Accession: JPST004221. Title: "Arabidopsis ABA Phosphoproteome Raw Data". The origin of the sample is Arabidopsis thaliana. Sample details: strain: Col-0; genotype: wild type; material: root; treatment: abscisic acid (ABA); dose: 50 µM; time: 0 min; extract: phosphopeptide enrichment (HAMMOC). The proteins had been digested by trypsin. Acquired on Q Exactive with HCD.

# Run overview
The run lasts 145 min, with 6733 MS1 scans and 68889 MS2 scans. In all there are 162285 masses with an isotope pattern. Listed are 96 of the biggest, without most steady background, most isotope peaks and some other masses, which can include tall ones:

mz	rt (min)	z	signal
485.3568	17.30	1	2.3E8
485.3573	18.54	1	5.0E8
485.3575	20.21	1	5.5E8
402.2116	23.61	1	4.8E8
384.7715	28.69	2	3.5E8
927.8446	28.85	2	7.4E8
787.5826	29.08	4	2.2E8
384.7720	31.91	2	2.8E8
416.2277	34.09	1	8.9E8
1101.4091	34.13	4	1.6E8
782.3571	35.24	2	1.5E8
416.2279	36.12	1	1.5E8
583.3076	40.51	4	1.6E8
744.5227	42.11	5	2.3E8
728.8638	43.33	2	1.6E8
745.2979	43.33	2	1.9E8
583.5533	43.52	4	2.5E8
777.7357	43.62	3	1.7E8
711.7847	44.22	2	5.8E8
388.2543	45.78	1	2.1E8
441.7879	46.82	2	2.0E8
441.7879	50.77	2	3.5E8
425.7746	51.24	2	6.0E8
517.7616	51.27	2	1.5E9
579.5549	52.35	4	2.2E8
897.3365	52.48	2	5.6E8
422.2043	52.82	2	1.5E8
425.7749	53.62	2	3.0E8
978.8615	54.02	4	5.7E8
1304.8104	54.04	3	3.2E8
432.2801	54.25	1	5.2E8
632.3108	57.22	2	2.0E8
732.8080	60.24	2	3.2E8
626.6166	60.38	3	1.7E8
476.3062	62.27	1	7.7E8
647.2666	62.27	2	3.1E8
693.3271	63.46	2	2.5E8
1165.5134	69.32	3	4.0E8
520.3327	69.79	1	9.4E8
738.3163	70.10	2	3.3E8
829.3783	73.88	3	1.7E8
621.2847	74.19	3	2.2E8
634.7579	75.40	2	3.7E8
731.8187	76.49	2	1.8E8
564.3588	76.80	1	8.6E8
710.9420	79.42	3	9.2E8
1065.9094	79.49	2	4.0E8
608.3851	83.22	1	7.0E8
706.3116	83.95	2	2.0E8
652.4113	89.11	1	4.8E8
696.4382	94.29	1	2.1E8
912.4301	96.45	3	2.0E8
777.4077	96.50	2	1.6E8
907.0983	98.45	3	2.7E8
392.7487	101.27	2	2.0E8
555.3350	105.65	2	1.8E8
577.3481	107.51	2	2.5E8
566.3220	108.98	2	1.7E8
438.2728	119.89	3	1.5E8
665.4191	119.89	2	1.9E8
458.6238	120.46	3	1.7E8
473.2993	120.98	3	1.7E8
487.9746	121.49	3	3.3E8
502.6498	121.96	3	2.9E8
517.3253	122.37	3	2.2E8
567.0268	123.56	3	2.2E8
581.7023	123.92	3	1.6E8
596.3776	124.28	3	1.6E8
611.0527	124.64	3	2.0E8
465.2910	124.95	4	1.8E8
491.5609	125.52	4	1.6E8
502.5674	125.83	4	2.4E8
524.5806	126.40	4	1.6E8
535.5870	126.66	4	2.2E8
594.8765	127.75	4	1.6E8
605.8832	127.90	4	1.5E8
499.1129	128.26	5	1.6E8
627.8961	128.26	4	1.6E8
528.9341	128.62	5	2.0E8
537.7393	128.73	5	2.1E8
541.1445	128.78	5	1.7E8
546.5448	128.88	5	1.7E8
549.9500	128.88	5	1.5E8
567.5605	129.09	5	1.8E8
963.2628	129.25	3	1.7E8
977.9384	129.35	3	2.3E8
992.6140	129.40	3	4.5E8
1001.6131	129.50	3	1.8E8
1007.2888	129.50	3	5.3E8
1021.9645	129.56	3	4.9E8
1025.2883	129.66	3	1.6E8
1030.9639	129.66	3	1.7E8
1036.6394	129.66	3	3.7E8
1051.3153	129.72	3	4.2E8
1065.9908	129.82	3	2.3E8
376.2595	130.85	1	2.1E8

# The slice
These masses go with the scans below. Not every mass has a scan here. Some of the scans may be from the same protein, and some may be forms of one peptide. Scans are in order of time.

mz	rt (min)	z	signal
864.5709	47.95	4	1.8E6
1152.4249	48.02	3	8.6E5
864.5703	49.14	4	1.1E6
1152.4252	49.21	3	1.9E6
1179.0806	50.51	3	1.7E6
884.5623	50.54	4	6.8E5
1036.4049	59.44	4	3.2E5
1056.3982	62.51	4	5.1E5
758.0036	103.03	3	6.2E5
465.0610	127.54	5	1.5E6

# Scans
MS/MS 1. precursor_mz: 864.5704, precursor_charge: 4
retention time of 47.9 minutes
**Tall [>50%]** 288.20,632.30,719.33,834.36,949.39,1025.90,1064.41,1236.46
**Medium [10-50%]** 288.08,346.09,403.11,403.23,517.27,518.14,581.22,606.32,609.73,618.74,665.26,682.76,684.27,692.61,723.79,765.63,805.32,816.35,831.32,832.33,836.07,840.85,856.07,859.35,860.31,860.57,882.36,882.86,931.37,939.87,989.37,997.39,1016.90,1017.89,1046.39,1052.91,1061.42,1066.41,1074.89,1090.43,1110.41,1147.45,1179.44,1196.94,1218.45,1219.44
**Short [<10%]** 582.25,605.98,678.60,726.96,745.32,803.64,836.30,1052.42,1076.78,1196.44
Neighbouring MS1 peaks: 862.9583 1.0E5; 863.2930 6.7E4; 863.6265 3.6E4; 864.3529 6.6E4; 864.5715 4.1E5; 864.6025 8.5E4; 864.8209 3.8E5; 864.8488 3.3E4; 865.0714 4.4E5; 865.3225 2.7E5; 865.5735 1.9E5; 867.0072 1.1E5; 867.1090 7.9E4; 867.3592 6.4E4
ID: DIESHYNKDNDDYAT[Phospho]DDGAGDDDDSDNDLR
Confidence in the match: 99%
Protein: Monosaccharide-sensing protein 1 (MSSP1, Q96290)
Annotated peaks: internal DDG = 288.08 | y2 = 288.20 | internal DDD = 346.09 | internal GDDD = 403.11 | y3 = 403.23 | y4 = 517.27 | y10-H2O++ = 581.22 | b5 = 582.25 | y11-H2O++ = 609.73 | y11++ = 618.74 | y5 = 632.30 | y13++ = 682.76 | y6 = 719.33 | b12++ = 723.79 | b6 = 745.32 | b13++ = 805.32 | y7-H2O = 816.35 | b14-NH3++ = 832.33 | y7 = 834.36 | b22+++ = 836.30 | b14++ = 840.85 | b7 = 859.35 | p-NH3++++ = 860.31 | b15-H3PO4++ = 882.36 | b15-H3PO4++ isotope = 882.86 | y8-H2O = 931.37 | b16-H3PO4++ = 939.87 | y8 = 949.39 | b17-H3PO4++ = 997.39 | b18-H3PO4++ = 1025.90 | b17++ = 1046.39 | b19-H3PO4++ = 1061.42 | y9 = 1064.41 | b18++ = 1074.89 | b19++ = 1110.41 | b21-H3PO4++ = 1147.45 | y10 = 1179.44 | b21++ = 1196.44 | b21++ isotope = 1196.94 | y11-H2O = 1218.45 | y11-NH3 = 1219.44 | y11 = 1236.46

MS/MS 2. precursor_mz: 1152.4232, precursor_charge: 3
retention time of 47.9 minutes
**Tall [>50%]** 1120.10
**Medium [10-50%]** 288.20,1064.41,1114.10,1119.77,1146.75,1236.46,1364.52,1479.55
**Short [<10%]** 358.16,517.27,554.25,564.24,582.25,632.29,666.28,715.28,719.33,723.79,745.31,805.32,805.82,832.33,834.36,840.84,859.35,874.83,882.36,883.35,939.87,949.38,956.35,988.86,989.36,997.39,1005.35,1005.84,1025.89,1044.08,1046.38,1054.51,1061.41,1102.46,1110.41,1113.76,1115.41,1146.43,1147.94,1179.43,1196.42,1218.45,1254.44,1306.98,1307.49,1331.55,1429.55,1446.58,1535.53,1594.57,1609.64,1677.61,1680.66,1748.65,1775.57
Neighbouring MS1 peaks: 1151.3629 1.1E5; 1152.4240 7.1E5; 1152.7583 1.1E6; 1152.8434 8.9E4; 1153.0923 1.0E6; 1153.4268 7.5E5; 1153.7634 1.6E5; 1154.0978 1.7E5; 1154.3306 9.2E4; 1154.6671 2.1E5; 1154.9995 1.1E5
Same neutral mass as scan 1, in a different charge state and at about the same time. Shared peaks include that scan's y4, y5, y6, y7, y8, y9, y10 and y11.
ID: DIESHYNKDNDDYAT[Phospho]DDGAGDDDDSDNDLR
Confidence in the match: 99%
Protein: Monosaccharide-sensing protein 1 (MSSP1, Q96290)
Annotated peaks: y2 = 288.20 | b3 = 358.16 | y4 = 517.27 | a5 = 554.25 | b5-H2O = 564.24 | b5 = 582.25 | y5 = 632.29 | b11++ = 666.28 | b12-NH3++ = 715.28 | y6 = 719.33 | b12++ = 723.79 | b6 = 745.31 | b13++ = 805.32 | b13++ isotope = 805.82 | b14-NH3++ = 832.33 | y7 = 834.36 | b14++ = 840.84 | b7 = 859.35 | y17-H3PO4++ = 874.83 | b15-H3PO4++ = 882.36 | b16-H3PO4++ = 939.87 | y8 = 949.38 | y18-H3PO4++ = 956.35 | b16++ = 988.86 | b16++ isotope = 989.36 | b17-H3PO4++ = 997.39 | y18++ = 1005.35 | y18++ isotope = 1005.84 | b18-H3PO4++ = 1025.89 | b17++ = 1046.38 | b19-H3PO4++ = 1061.41 | y9 = 1064.41 | b9 = 1102.46 | b19++ = 1110.41 | p-H3PO4+++ = 1119.77 | p-H3PO4+++ isotope = 1120.10 | p-H2O+++ = 1146.43 | p-NH3+++ = 1146.75 | y10 = 1179.43 | b21++ = 1196.42 | y11-H2O = 1218.45 | y11 = 1236.46 | y24-H3PO4++ = 1306.98 | y12 = 1307.49 | b11 = 1331.55 | y13 = 1364.52 | b12-NH3 = 1429.55 | b12 = 1446.58 | y14 = 1479.55 | b28-H3PO4++ = 1535.53 | y15 = 1594.57 | b13 = 1609.64 | y16-H3PO4 = 1677.61 | b14 = 1680.66 | y17-H3PO4 = 1748.65 | y16 = 1775.57

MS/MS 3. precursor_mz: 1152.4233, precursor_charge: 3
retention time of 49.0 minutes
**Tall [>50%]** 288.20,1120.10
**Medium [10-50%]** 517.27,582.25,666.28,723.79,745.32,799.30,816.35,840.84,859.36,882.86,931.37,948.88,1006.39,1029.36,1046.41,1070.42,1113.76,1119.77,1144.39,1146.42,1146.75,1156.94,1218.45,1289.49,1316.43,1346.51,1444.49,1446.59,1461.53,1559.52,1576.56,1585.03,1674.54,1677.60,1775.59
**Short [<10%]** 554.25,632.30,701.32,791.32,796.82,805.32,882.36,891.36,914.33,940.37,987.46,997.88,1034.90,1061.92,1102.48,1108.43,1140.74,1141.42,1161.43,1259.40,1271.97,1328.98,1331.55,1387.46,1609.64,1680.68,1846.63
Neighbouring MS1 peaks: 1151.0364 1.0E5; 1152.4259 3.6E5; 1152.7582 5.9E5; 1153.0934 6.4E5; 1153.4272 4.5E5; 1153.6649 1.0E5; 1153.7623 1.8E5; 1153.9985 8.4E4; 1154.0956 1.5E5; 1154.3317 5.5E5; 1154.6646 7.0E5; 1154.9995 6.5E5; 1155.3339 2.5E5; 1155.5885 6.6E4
The same precursor as scan 2. A modification may sit on another residue here, which would move the fragments between the two sites. The peaks in common include scan 2's b13, b13++, b14, b14++, y2, y4, y5 and y16.
ID: DIESHYNKDNDDYATDDGAGDDDDS[Phospho]DNDLR
Confidence in the match: 98%
Protein: Monosaccharide-sensing protein 1 (MSSP1, Q96290)
Annotated peaks: y2 = 288.20 | y4 = 517.27 | a5 = 554.25 | b5 = 582.25 | y5 = 632.30 | b11++ = 666.28 | y6-H3PO4 = 701.32 | b12++ = 723.79 | b6 = 745.32 | b13-NH3++ = 796.82 | y6 = 799.30 | b13++ = 805.32 | y7-H3PO4 = 816.35 | b14++ = 840.84 | b7 = 859.36 | b15-H2O++ = 882.36 | b15-NH3++ = 882.86 | b15++ = 891.36 | y7 = 914.33 | y8-H3PO4 = 931.37 | b16-NH3++ = 940.37 | b16++ = 948.88 | b8 = 987.46 | b17-NH3++ = 997.88 | b17++ = 1006.39 | y8 = 1029.36 | b18++ = 1034.90 | y9-H3PO4 = 1046.41 | b19-NH3++ = 1061.92 | b19++ = 1070.42 | b9 = 1102.48 | p-H3PO4+++ = 1119.77 | p-H3PO4+++ isotope = 1120.10 | y9 = 1144.39 | p-H2O+++ = 1146.42 | p-NH3+++ = 1146.75 | y10-H3PO4 = 1161.43 | y11-H3PO4 = 1218.45 | y10 = 1259.40 | y12-H3PO4 = 1289.49 | y11 = 1316.43 | b24++ = 1328.98 | b11 = 1331.55 | y13-H3PO4 = 1346.51 | y12 = 1387.46 | y13 = 1444.49 | b12 = 1446.59 | y14-H3PO4 = 1461.53 | y14 = 1559.52 | y15-H3PO4 = 1576.56 | b13 = 1609.64 | y15 = 1674.54 | y16-H3PO4 = 1677.60 | b14 = 1680.68 | y16 = 1775.59 | y17 = 1846.63

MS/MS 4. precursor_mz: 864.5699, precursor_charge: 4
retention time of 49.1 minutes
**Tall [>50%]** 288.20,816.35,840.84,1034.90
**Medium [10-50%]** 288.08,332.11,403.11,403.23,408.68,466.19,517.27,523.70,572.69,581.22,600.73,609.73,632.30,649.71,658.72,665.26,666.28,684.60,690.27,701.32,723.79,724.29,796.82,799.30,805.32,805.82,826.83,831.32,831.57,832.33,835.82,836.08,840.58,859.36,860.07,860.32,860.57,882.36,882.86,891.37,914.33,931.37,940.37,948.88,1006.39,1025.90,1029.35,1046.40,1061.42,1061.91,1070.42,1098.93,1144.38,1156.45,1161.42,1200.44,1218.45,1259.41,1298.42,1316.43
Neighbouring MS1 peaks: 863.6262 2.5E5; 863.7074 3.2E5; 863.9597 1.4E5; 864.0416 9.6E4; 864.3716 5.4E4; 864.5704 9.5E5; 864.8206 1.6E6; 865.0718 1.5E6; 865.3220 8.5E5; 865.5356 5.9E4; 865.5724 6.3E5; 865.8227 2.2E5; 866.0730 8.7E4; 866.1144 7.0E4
Same precursor as scan 1. A modification may sit on another residue here, which would move the fragments between the two sites. The peaks in common include that scan's b7, b12++, b13++, b14++, y2, y3, y4 and y5.
ID: DIESHYNKDNDDYATDDGAGDDDDS[Phospho]DNDLR
Confidence in the match: 99%
Protein: Monosaccharide-sensing protein 1 (MSSP1, Q96290)
Annotated peaks: internal DDG = 288.08 | y2 = 288.20 | internal TDD = 332.11 | internal GDDD = 403.11 | y3 = 403.23 | y7-H3PO4++ = 408.68 | y8-H3PO4++ = 466.19 | y4 = 517.27 | y9-H3PO4++ = 523.70 | y9++ = 572.69 | y10-H3PO4++ = 581.22 | y11-H3PO4++ = 609.73 | y5 = 632.30 | y11-H2O++ = 649.71 | y11++ = 658.72 | b11++ = 666.28 | b18+++ = 690.27 | y6-H3PO4 = 701.32 | b12++ = 723.79 | b12++ isotope = 724.29 | b13-NH3++ = 796.82 | y6 = 799.30 | b13++ = 805.32 | b13++ isotope = 805.82 | y7-H3PO4 = 816.35 | b14-NH3++ = 832.33 | b14++ = 840.84 | b7 = 859.36 | p-H2O++++ = 860.07 | p-NH3++++ = 860.32 | p-NH3++++ isotope = 860.57 | b15-H2O++ = 882.36 | b15-NH3++ = 882.86 | b15++ = 891.37 | y7 = 914.33 | y8-H3PO4 = 931.37 | b16-NH3++ = 940.37 | b16++ = 948.88 | b17++ = 1006.39 | b18-H2O++ = 1025.90 | y8 = 1029.35 | b18++ = 1034.90 | y9-H3PO4 = 1046.40 | b19-H2O++ = 1061.42 | b19-NH3++ = 1061.91 | b19++ = 1070.42 | b20++ = 1098.93 | y9 = 1144.38 | b21++ = 1156.45 | y10-H3PO4 = 1161.42 | y11-H3PO4 = 1218.45 | y10 = 1259.41 | y11-H2O = 1298.42 | y11 = 1316.43

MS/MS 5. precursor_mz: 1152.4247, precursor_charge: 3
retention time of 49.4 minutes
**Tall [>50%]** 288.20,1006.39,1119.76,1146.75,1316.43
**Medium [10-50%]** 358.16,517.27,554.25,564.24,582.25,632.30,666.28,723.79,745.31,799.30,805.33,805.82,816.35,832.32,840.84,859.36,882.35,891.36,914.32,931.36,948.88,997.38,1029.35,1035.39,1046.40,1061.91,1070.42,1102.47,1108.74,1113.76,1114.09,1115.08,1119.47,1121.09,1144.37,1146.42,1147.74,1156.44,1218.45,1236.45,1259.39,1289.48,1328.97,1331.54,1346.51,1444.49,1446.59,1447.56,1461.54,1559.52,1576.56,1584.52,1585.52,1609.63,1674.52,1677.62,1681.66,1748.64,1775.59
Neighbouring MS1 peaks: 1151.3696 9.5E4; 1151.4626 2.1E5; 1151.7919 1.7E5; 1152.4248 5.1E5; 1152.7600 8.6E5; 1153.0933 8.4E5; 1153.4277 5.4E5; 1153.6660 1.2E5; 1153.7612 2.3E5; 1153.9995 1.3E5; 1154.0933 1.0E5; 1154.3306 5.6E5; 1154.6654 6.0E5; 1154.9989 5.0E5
The same neutral mass as scan 1, at another charge. A modification may sit on another residue here, which would move the fragments between the two sites. The peaks in common include scan 1's b6, b7, b12++, b13++, b14++, y2, y4 and y5.
ID: DIESHYNKDNDDYATDDGAGDDDDS[Phospho]DNDLR
Confidence in the match: 99%
Protein: Monosaccharide-sensing protein 1 (MSSP1, Q96290)
Annotated peaks: y2 = 288.20 | b3 = 358.16 | y4 = 517.27 | a5 = 554.25 | b5-H2O = 564.24 | b5 = 582.25 | y5 = 632.30 | b11++ = 666.28 | b12++ = 723.79 | b6 = 745.31 | y6 = 799.30 | b13++ = 805.33 | y7-H3PO4 = 816.35 | b14-NH3++ = 832.32 | b14++ = 840.84 | b7 = 859.36 | b15-H2O++ = 882.35 | b15++ = 891.36 | y7 = 914.32 | y8-H3PO4 = 931.36 | b16++ = 948.88 | b17-H2O++ = 997.38 | b17++ = 1006.39 | y8 = 1029.35 | y9-H3PO4 = 1046.40 | b19-NH3++ = 1061.91 | b19++ = 1070.42 | b9 = 1102.47 | p-H3PO4+++ = 1119.76 | y9 = 1144.37 | p-H2O+++ = 1146.42 | p-NH3+++ = 1146.75 | b21++ = 1156.44 | y11-H3PO4 = 1218.45 | y10 = 1259.39 | y12-H3PO4 = 1289.48 | y11 = 1316.43 | b24++ = 1328.97 | b11 = 1331.54 | y13-H3PO4 = 1346.51 | y13 = 1444.49 | b12 = 1446.59 | y14-H3PO4 = 1461.54 | y14 = 1559.52 | y15-H3PO4 = 1576.56 | b28++ = 1584.52 | b13 = 1609.63 | y15 = 1674.52 | y16-H3PO4 = 1677.62 | y17-H3PO4 = 1748.64 | y16 = 1775.59

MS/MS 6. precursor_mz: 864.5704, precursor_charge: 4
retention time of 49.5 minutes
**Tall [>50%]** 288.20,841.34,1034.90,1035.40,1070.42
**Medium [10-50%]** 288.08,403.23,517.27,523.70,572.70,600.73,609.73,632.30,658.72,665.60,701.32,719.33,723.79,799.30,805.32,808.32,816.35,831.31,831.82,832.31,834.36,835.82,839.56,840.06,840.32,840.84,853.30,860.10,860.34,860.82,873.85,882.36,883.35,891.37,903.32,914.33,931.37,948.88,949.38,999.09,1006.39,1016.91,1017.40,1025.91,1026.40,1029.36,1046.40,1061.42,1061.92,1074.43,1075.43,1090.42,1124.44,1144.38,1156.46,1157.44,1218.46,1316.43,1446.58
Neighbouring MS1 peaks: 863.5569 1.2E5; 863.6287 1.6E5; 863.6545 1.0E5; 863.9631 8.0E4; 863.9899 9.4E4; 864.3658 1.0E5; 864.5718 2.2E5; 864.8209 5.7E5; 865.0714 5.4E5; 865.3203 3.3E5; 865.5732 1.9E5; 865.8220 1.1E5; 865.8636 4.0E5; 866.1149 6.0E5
Same precursor as scan 1, but 2 min later. A modification may sit on another residue here, which would move the fragments between the two sites. The peaks in common include that scan's b12++, b13++, b14++, y2, y3, y4 and y5.
ID: DIESHYNKDNDDYATDDGAGDDDDS[Phospho]DNDLR
Confidence in the match: 99%
Protein: Monosaccharide-sensing protein 1 (MSSP1, Q96290)
Annotated peaks: internal DDG = 288.08 | y2 = 288.20 | y3 = 403.23 | y4 = 517.27 | y9-H3PO4++ = 523.70 | y9++ = 572.70 | y11-H3PO4++ = 609.73 | y5 = 632.30 | y11++ = 658.72 | y6-H3PO4 = 701.32 | b12++ = 723.79 | y6 = 799.30 | b13++ = 805.32 | y7-H3PO4 = 816.35 | y29++++ = 835.82 | b14++ = 840.84 | b7-H2O = 841.34 | b15-H2O++ = 882.36 | b15++ = 891.37 | y7 = 914.33 | y8-H3PO4 = 931.37 | b16++ = 948.88 | b16++ isotope = 949.38 | b17++ = 1006.39 | b18-H2O++ = 1025.91 | b18-NH3++ = 1026.40 | y8 = 1029.36 | b18++ = 1034.90 | b18++ isotope = 1035.40 | y9-H3PO4 = 1046.40 | b19-H2O++ = 1061.42 | b19-NH3++ = 1061.92 | b19++ = 1070.42 | b20-NH3++ = 1090.42 | y9 = 1144.38 | y11-H3PO4 = 1218.46 | y11 = 1316.43 | b12 = 1446.58

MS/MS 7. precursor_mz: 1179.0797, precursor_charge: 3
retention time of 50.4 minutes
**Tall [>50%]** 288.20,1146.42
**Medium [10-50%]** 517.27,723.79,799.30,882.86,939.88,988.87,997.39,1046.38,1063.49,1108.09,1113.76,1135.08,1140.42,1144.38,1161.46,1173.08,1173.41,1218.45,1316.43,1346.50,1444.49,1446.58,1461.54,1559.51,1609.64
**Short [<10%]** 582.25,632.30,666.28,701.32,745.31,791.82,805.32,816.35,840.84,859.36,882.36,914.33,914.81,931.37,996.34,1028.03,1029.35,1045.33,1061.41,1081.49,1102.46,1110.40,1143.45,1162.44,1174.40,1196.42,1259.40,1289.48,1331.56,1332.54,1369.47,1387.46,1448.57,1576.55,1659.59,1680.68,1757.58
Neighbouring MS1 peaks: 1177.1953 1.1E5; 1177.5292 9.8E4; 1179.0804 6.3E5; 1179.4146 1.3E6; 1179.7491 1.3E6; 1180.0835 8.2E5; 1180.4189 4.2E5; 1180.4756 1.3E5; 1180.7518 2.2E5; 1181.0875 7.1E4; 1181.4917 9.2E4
Compared with scan 1, the neutral mass is about 79.96 Da heavier. The peaks in common include that scan's b13++, b14++, b17++, b19++, b21++, y2, y4 and y5. Moved by the same mass: that scan's y6 to 799.30, y7 to 914.33, y8 to 1029.35, y9 to 1144.38, y10 to 1259.40.
ID: DIESHYNKDNDDYAT[Phospho]DDGAGDDDDS[Phospho]DNDLR
Confidence in the match: 99%
Protein: Monosaccharide-sensing protein 1 (MSSP1, Q96290)
Annotated peaks: y2 = 288.20 | y4 = 517.27 | b5 = 582.25 | y5 = 632.30 | b11++ = 666.28 | y6-H3PO4 = 701.32 | b12++ = 723.79 | b6 = 745.31 | y6 = 799.30 | b13++ = 805.32 | y7-H3PO4 = 816.35 | b14++ = 840.84 | b7 = 859.36 | b15-H3PO4++ = 882.36 | b15-H3PO4++ isotope = 882.86 | y7 = 914.33 | y17-H3PO4++ = 914.81 | y8-H3PO4 = 931.37 | b16-H3PO4++ = 939.88 | b16++ = 988.87 | y18-H3PO4++ = 996.34 | b17-H3PO4++ = 997.39 | y8 = 1029.35 | y18++ = 1045.33 | b17++ = 1046.38 | b19-H3PO4++ = 1061.41 | b19++ = 1110.40 | y9 = 1144.38 | p-H3PO4+++ = 1146.42 | p-H2O+++ = 1173.08 | p-NH3+++ = 1173.41 | b21++ = 1196.42 | y11-H3PO4 = 1218.45 | y10 = 1259.40 | y12-H3PO4 = 1289.48 | y11 = 1316.43 | b11 = 1331.56 | y13-H3PO4 = 1346.50 | y12 = 1387.46 | y13 = 1444.49 | b12 = 1446.58 | y14-H3PO4 = 1461.54 | y14 = 1559.51 | y15-H3PO4 = 1576.55 | b13 = 1609.64 | b14 = 1680.68 | y16-H3PO4 = 1757.58

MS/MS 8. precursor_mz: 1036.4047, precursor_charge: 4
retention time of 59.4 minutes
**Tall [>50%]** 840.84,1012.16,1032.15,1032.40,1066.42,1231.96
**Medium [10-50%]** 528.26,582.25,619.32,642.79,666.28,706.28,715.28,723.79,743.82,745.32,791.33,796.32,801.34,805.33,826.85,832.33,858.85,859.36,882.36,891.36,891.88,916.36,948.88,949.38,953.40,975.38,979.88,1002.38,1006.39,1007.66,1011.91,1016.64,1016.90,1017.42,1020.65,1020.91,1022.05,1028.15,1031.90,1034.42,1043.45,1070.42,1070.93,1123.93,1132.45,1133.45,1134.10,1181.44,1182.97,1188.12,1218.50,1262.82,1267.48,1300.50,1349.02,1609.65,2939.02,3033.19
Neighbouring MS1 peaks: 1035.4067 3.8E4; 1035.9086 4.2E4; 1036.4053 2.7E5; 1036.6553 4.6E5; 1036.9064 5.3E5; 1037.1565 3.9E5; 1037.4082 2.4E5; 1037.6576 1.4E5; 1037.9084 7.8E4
Relative to scan 7, the neutral mass is about 607.37 Da heavier. The peaks in common include that scan's b5, b6, b7, b11++, b12++, b13, b13++ and b14++. Shifted by that mass, divided by the ion's charge: scan 7's y18++ to 1349.02 (y24++ here).
ID: DIESHYNKDNDDYATDDGAGDDDDSDNDLRS[Phospho]PLM[Oxidation]SR
Confidence in the match: 98%
Protein: Monosaccharide-sensing protein 1 (MSSP1, Q96290)
Annotated peaks: y8++ = 528.26 | b5 = 582.25 | y5 = 619.32 | y10++ = 642.79 | b11++ = 666.28 | b12-NH3++ = 715.28 | b12++ = 723.79 | y12++ = 743.82 | b6 = 745.32 | b13-H2O++ = 796.32 | y13++ = 801.34 | b13++ = 805.33 | y14-CH4SO++ = 826.85 | b14-NH3++ = 832.33 | b14++ = 840.84 | y14++ = 858.85 | b7 = 859.36 | b15-H2O++ = 882.36 | b15++ = 891.36 | y15++ = 916.36 | b16++ = 948.88 | b16++ isotope = 949.38 | y17-H3PO4++ = 953.40 | y17++ = 1002.38 | b17++ = 1006.39 | p-H3PO4++++ = 1011.91 | p-H3PO4++++ isotope = 1012.16 | y19-H3PO4++ = 1017.42 | p-H2O++++ = 1031.90 | p-NH3++++ = 1032.15 | p-NH3++++ isotope = 1032.40 | y19-CH4SO++ = 1034.42 | y19++ = 1066.42 | b19++ = 1070.42 | b19++ isotope = 1070.93 | y20++ = 1123.93 | y21-H3PO4++ = 1132.45 | y21++ = 1181.44 | y22-H3PO4++ = 1182.97 | y23-H3PO4++ = 1218.50 | y22++ = 1231.96 | y23++ = 1267.48 | y24++ = 1349.02 | b13 = 1609.65

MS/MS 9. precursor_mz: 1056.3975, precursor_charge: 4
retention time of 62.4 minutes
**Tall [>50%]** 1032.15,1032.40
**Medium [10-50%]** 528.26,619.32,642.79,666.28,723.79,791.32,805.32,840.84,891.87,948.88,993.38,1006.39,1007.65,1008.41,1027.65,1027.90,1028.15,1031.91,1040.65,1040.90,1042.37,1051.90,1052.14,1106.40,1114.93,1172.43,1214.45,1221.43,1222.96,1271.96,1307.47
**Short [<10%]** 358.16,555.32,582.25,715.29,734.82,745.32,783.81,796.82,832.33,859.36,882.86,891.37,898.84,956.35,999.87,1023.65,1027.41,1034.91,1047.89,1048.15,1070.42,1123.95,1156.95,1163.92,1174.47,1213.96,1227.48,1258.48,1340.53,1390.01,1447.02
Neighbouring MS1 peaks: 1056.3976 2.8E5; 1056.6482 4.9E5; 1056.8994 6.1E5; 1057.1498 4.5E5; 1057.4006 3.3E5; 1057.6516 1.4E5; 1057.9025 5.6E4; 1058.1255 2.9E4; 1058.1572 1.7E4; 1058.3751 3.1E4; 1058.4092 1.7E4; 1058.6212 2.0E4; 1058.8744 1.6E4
Compared with scan 8, the neutral mass is about 79.97 Da heavier. Recurring here: scan 8's b14++, b15++, b16++, b17++, b19++, y5, y8++ and y10++. Moved by the same mass, divided by the ion's charge: that scan's y12++ to 783.81, y14++ to 898.84, y15++ to 956.35, y17++ to 1042.37, y19++ to 1106.40.
ID: DIESHYNKDNDDYATDDGAGDDDDS[Phospho]DNDLRS[Phospho]PLM[Oxidation]SR
Confidence in the match: 98%
Protein: Monosaccharide-sensing protein 1 (MSSP1, Q96290)
Annotated peaks: b3 = 358.16 | y8++ = 528.26 | y5-CH4SO = 555.32 | b5 = 582.25 | y5 = 619.32 | y10++ = 642.79 | b11++ = 666.28 | b12-NH3++ = 715.29 | b12++ = 723.79 | y12-H3PO4++ = 734.82 | b6 = 745.32 | y12++ = 783.81 | b13-NH3++ = 796.82 | b13++ = 805.32 | b14-NH3++ = 832.33 | b14++ = 840.84 | b7 = 859.36 | b15-NH3++ = 882.86 | b15++ = 891.37 | b15++ isotope = 891.87 | y14++ = 898.84 | b16++ = 948.88 | y15++ = 956.35 | y17-H3PO4++ = 993.38 | b17++ = 1006.39 | p-H3PO4++++ = 1031.91 | p-H3PO4++++ isotope = 1032.15 | p-H3PO4++++ 2nd isotope = 1032.40 | b18++ = 1034.91 | y17++ = 1042.37 | p-H2O++++ = 1051.90 | p-NH3++++ = 1052.14 | b19++ = 1070.42 | y19++ = 1106.40 | y20-H3PO4++ = 1114.93 | y20++ = 1163.92 | y21-H3PO4++ = 1172.43 | b22++ = 1213.96 | y31+++ = 1214.45 | y21++ = 1221.43 | y22-H3PO4++ = 1222.96 | y23-H3PO4++ = 1258.48 | y22++ = 1271.96 | y23++ = 1307.47

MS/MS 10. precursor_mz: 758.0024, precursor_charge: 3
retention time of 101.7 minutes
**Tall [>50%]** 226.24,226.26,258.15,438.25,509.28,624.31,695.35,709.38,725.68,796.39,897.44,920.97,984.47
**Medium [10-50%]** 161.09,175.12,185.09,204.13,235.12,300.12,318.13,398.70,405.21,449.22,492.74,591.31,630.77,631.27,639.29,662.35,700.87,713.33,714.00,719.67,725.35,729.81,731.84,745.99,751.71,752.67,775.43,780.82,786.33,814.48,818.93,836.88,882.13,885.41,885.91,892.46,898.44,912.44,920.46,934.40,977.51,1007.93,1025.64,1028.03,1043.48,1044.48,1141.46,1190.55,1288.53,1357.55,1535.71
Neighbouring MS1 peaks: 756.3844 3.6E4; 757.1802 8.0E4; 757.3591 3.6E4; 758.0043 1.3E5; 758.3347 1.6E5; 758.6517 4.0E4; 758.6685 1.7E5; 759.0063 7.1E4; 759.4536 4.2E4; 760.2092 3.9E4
ID: SGIFPHFGS[Phospho]MFSTTADAPHGK
Confidence in the match: 99%
Protein: Monosaccharide-sensing protein 1 (MSSP1, Q96290)
Annotated peaks: y2 = 204.13 | internal PH = 235.12 | b3 = 258.15 | y8++ = 398.70 | b4 = 405.21 | y4 = 438.25 | y9++ = 449.22 | y10++ = 492.74 | y5 = 509.28 | y6 = 624.31 | b12-H3PO4++ = 639.29 | y7 = 695.35 | p-H3PO4+++ = 725.35 | p-H3PO4+++ isotope = 725.68 | y8 = 796.39 | y16-H3PO4++ = 836.88 | y17-H3PO4++ = 885.41 | y17-H3PO4++ isotope = 885.91 | y9 = 897.44 | b9-H3PO4 = 912.44 | y17++ = 934.40 | y10 = 984.47 | y18++ = 1007.93 | b10-H3PO4 = 1043.48 | b10-H3PO4 isotope = 1044.48 | b10 = 1141.46 | b11-H3PO4 = 1190.55 | b11 = 1288.53 | b12-H2O = 1357.55 | y15-H3PO4 = 1535.71

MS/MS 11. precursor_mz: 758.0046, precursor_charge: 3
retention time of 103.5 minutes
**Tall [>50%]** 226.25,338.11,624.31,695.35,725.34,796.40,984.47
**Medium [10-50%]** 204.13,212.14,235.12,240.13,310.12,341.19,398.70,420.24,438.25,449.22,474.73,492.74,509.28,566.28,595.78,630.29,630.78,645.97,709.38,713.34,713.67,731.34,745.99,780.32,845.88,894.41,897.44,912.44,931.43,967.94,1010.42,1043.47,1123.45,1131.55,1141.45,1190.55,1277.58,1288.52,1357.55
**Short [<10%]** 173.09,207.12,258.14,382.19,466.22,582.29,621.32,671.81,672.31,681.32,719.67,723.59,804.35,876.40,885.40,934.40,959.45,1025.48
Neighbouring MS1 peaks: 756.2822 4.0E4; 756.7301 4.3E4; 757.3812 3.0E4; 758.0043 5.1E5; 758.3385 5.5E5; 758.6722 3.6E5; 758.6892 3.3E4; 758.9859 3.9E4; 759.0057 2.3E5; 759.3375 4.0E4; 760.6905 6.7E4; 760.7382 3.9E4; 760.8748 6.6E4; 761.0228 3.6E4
The same precursor as scan 10, but 2 min later. A modification may sit on another residue here, which would move the fragments between the two sites. Shared peaks include that scan's y6, y7, y8, y8++, y9, y9++, y10 and y10++.
ID: S[Phospho]GIFPHFGSMFSTTADAPHGK
Confidence in the match: 99%
Protein: Monosaccharide-sensing protein 1 (MSSP1, Q96290)
Annotated peaks: internal TA = 173.09 | y2 = 204.13 | internal PH-CO = 207.12 | internal PH = 235.12 | b3-H3PO4 = 240.13 | a3 = 310.12 | b3 = 338.11 | y3 = 341.19 | internal FPH = 382.19 | y8++ = 398.70 | y4-H2O = 420.24 | y4 = 438.25 | y9++ = 449.22 | y10++ = 492.74 | y5 = 509.28 | y11++ = 566.28 | b11-H3PO4++ = 595.78 | b6-H3PO4 = 621.32 | y6 = 624.31 | y7 = 695.35 | p-H3PO4+++ = 725.34 | b14-H2O++ = 780.32 | y8 = 796.40 | y16++ = 845.88 | y17-H2O++ = 885.40 | y17++ = 894.41 | y9 = 897.44 | b9-H3PO4 = 912.44 | y18++ = 967.94 | y10 = 984.47 | b9 = 1010.42 | b10-H3PO4 = 1043.47 | b10-H2O = 1123.45 | y11 = 1131.55 | b10 = 1141.45 | b11-H3PO4 = 1190.55 | b12-H3PO4 = 1277.58 | b11 = 1288.52 | b12-H2O = 1357.55

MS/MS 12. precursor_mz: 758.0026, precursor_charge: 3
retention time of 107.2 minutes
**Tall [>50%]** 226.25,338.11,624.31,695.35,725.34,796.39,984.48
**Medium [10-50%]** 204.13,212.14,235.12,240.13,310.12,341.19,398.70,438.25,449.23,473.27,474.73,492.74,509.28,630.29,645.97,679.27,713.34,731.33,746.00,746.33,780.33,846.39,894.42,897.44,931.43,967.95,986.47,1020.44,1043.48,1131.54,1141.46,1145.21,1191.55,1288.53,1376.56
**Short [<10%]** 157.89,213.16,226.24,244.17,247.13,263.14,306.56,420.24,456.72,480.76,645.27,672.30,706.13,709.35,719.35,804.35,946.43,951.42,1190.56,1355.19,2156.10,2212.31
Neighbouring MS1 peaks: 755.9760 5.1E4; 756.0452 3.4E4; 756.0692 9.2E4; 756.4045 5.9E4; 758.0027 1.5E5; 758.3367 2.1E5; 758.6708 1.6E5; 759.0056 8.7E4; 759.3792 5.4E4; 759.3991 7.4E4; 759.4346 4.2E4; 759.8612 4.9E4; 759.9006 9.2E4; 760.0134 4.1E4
Same precursor as scan 10, but 5 min later. A modification may sit on another residue here, which would move the fragments between the two sites. The peaks in common include that scan's y6, y7, y8, y8++, y9, y9++, y10 and y10++.
ID: S[Phospho]GIFPHFGSMFSTTADAPHGK
Confidence in the match: 99%
Protein: Monosaccharide-sensing protein 1 (MSSP1, Q96290)
Annotated peaks: y2 = 204.13 | internal PH = 235.12 | b3-H3PO4 = 240.13 | a3 = 310.12 | b3 = 338.11 | y3 = 341.19 | y8++ = 398.70 | y4-H2O = 420.24 | y4 = 438.25 | y9++ = 449.23 | b9-H3PO4++ = 456.72 | y10++ = 492.74 | y5 = 509.28 | y6 = 624.31 | b12-H2O++ = 679.27 | y7 = 695.35 | p-H3PO4+++ = 725.34 | b14-H2O++ = 780.33 | y8 = 796.39 | y17++ = 894.42 | y9 = 897.44 | y18++ = 967.95 | y10 = 984.48 | b10-H3PO4 = 1043.48 | y11 = 1131.54 | b10 = 1141.46 | b11 = 1288.53

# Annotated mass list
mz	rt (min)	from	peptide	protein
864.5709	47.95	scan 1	DIESHYNKDNDDYAT[Phospho]DDGAGDDDDSDNDLR	MSSP1
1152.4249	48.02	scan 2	DIESHYNKDNDDYAT[Phospho]DDGAGDDDDSDNDLR	MSSP1
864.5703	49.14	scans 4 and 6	DIESHYNKDNDDYATDDGAGDDDDS[Phospho]DNDLR	MSSP1
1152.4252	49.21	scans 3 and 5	DIESHYNKDNDDYATDDGAGDDDDS[Phospho]DNDLR	MSSP1
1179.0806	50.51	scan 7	DIESHYNKDNDDYAT[Phospho]DDGAGDDDDS[Phospho]DNDLR	MSSP1
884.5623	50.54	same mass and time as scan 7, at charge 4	DIESHYNKDNDDYAT[Phospho]DDGAGDDDDS[Phospho]DNDLR	MSSP1
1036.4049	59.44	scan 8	DIESHYNKDNDDYATDDGAGDDDDSDNDLRS[Phospho]PLM[Oxidation]SR	MSSP1
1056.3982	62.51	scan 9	DIESHYNKDNDDYATDDGAGDDDDS[Phospho]DNDLRS[Phospho]PLM[Oxidation]SR	MSSP1
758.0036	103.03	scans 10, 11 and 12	S[Phospho]GIFPHFGSMFSTTADAPHGK	MSSP1
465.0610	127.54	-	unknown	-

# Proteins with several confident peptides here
- Scans 1, 2, 3, 4, 5, 6, 7, 8, 9, 10, 11 and 12: 3 peptides of Monosaccharide-sensing protein 1 (MSSP1, Q96290). These scans cover residues 319-339 and 346-381 of its 734 residues.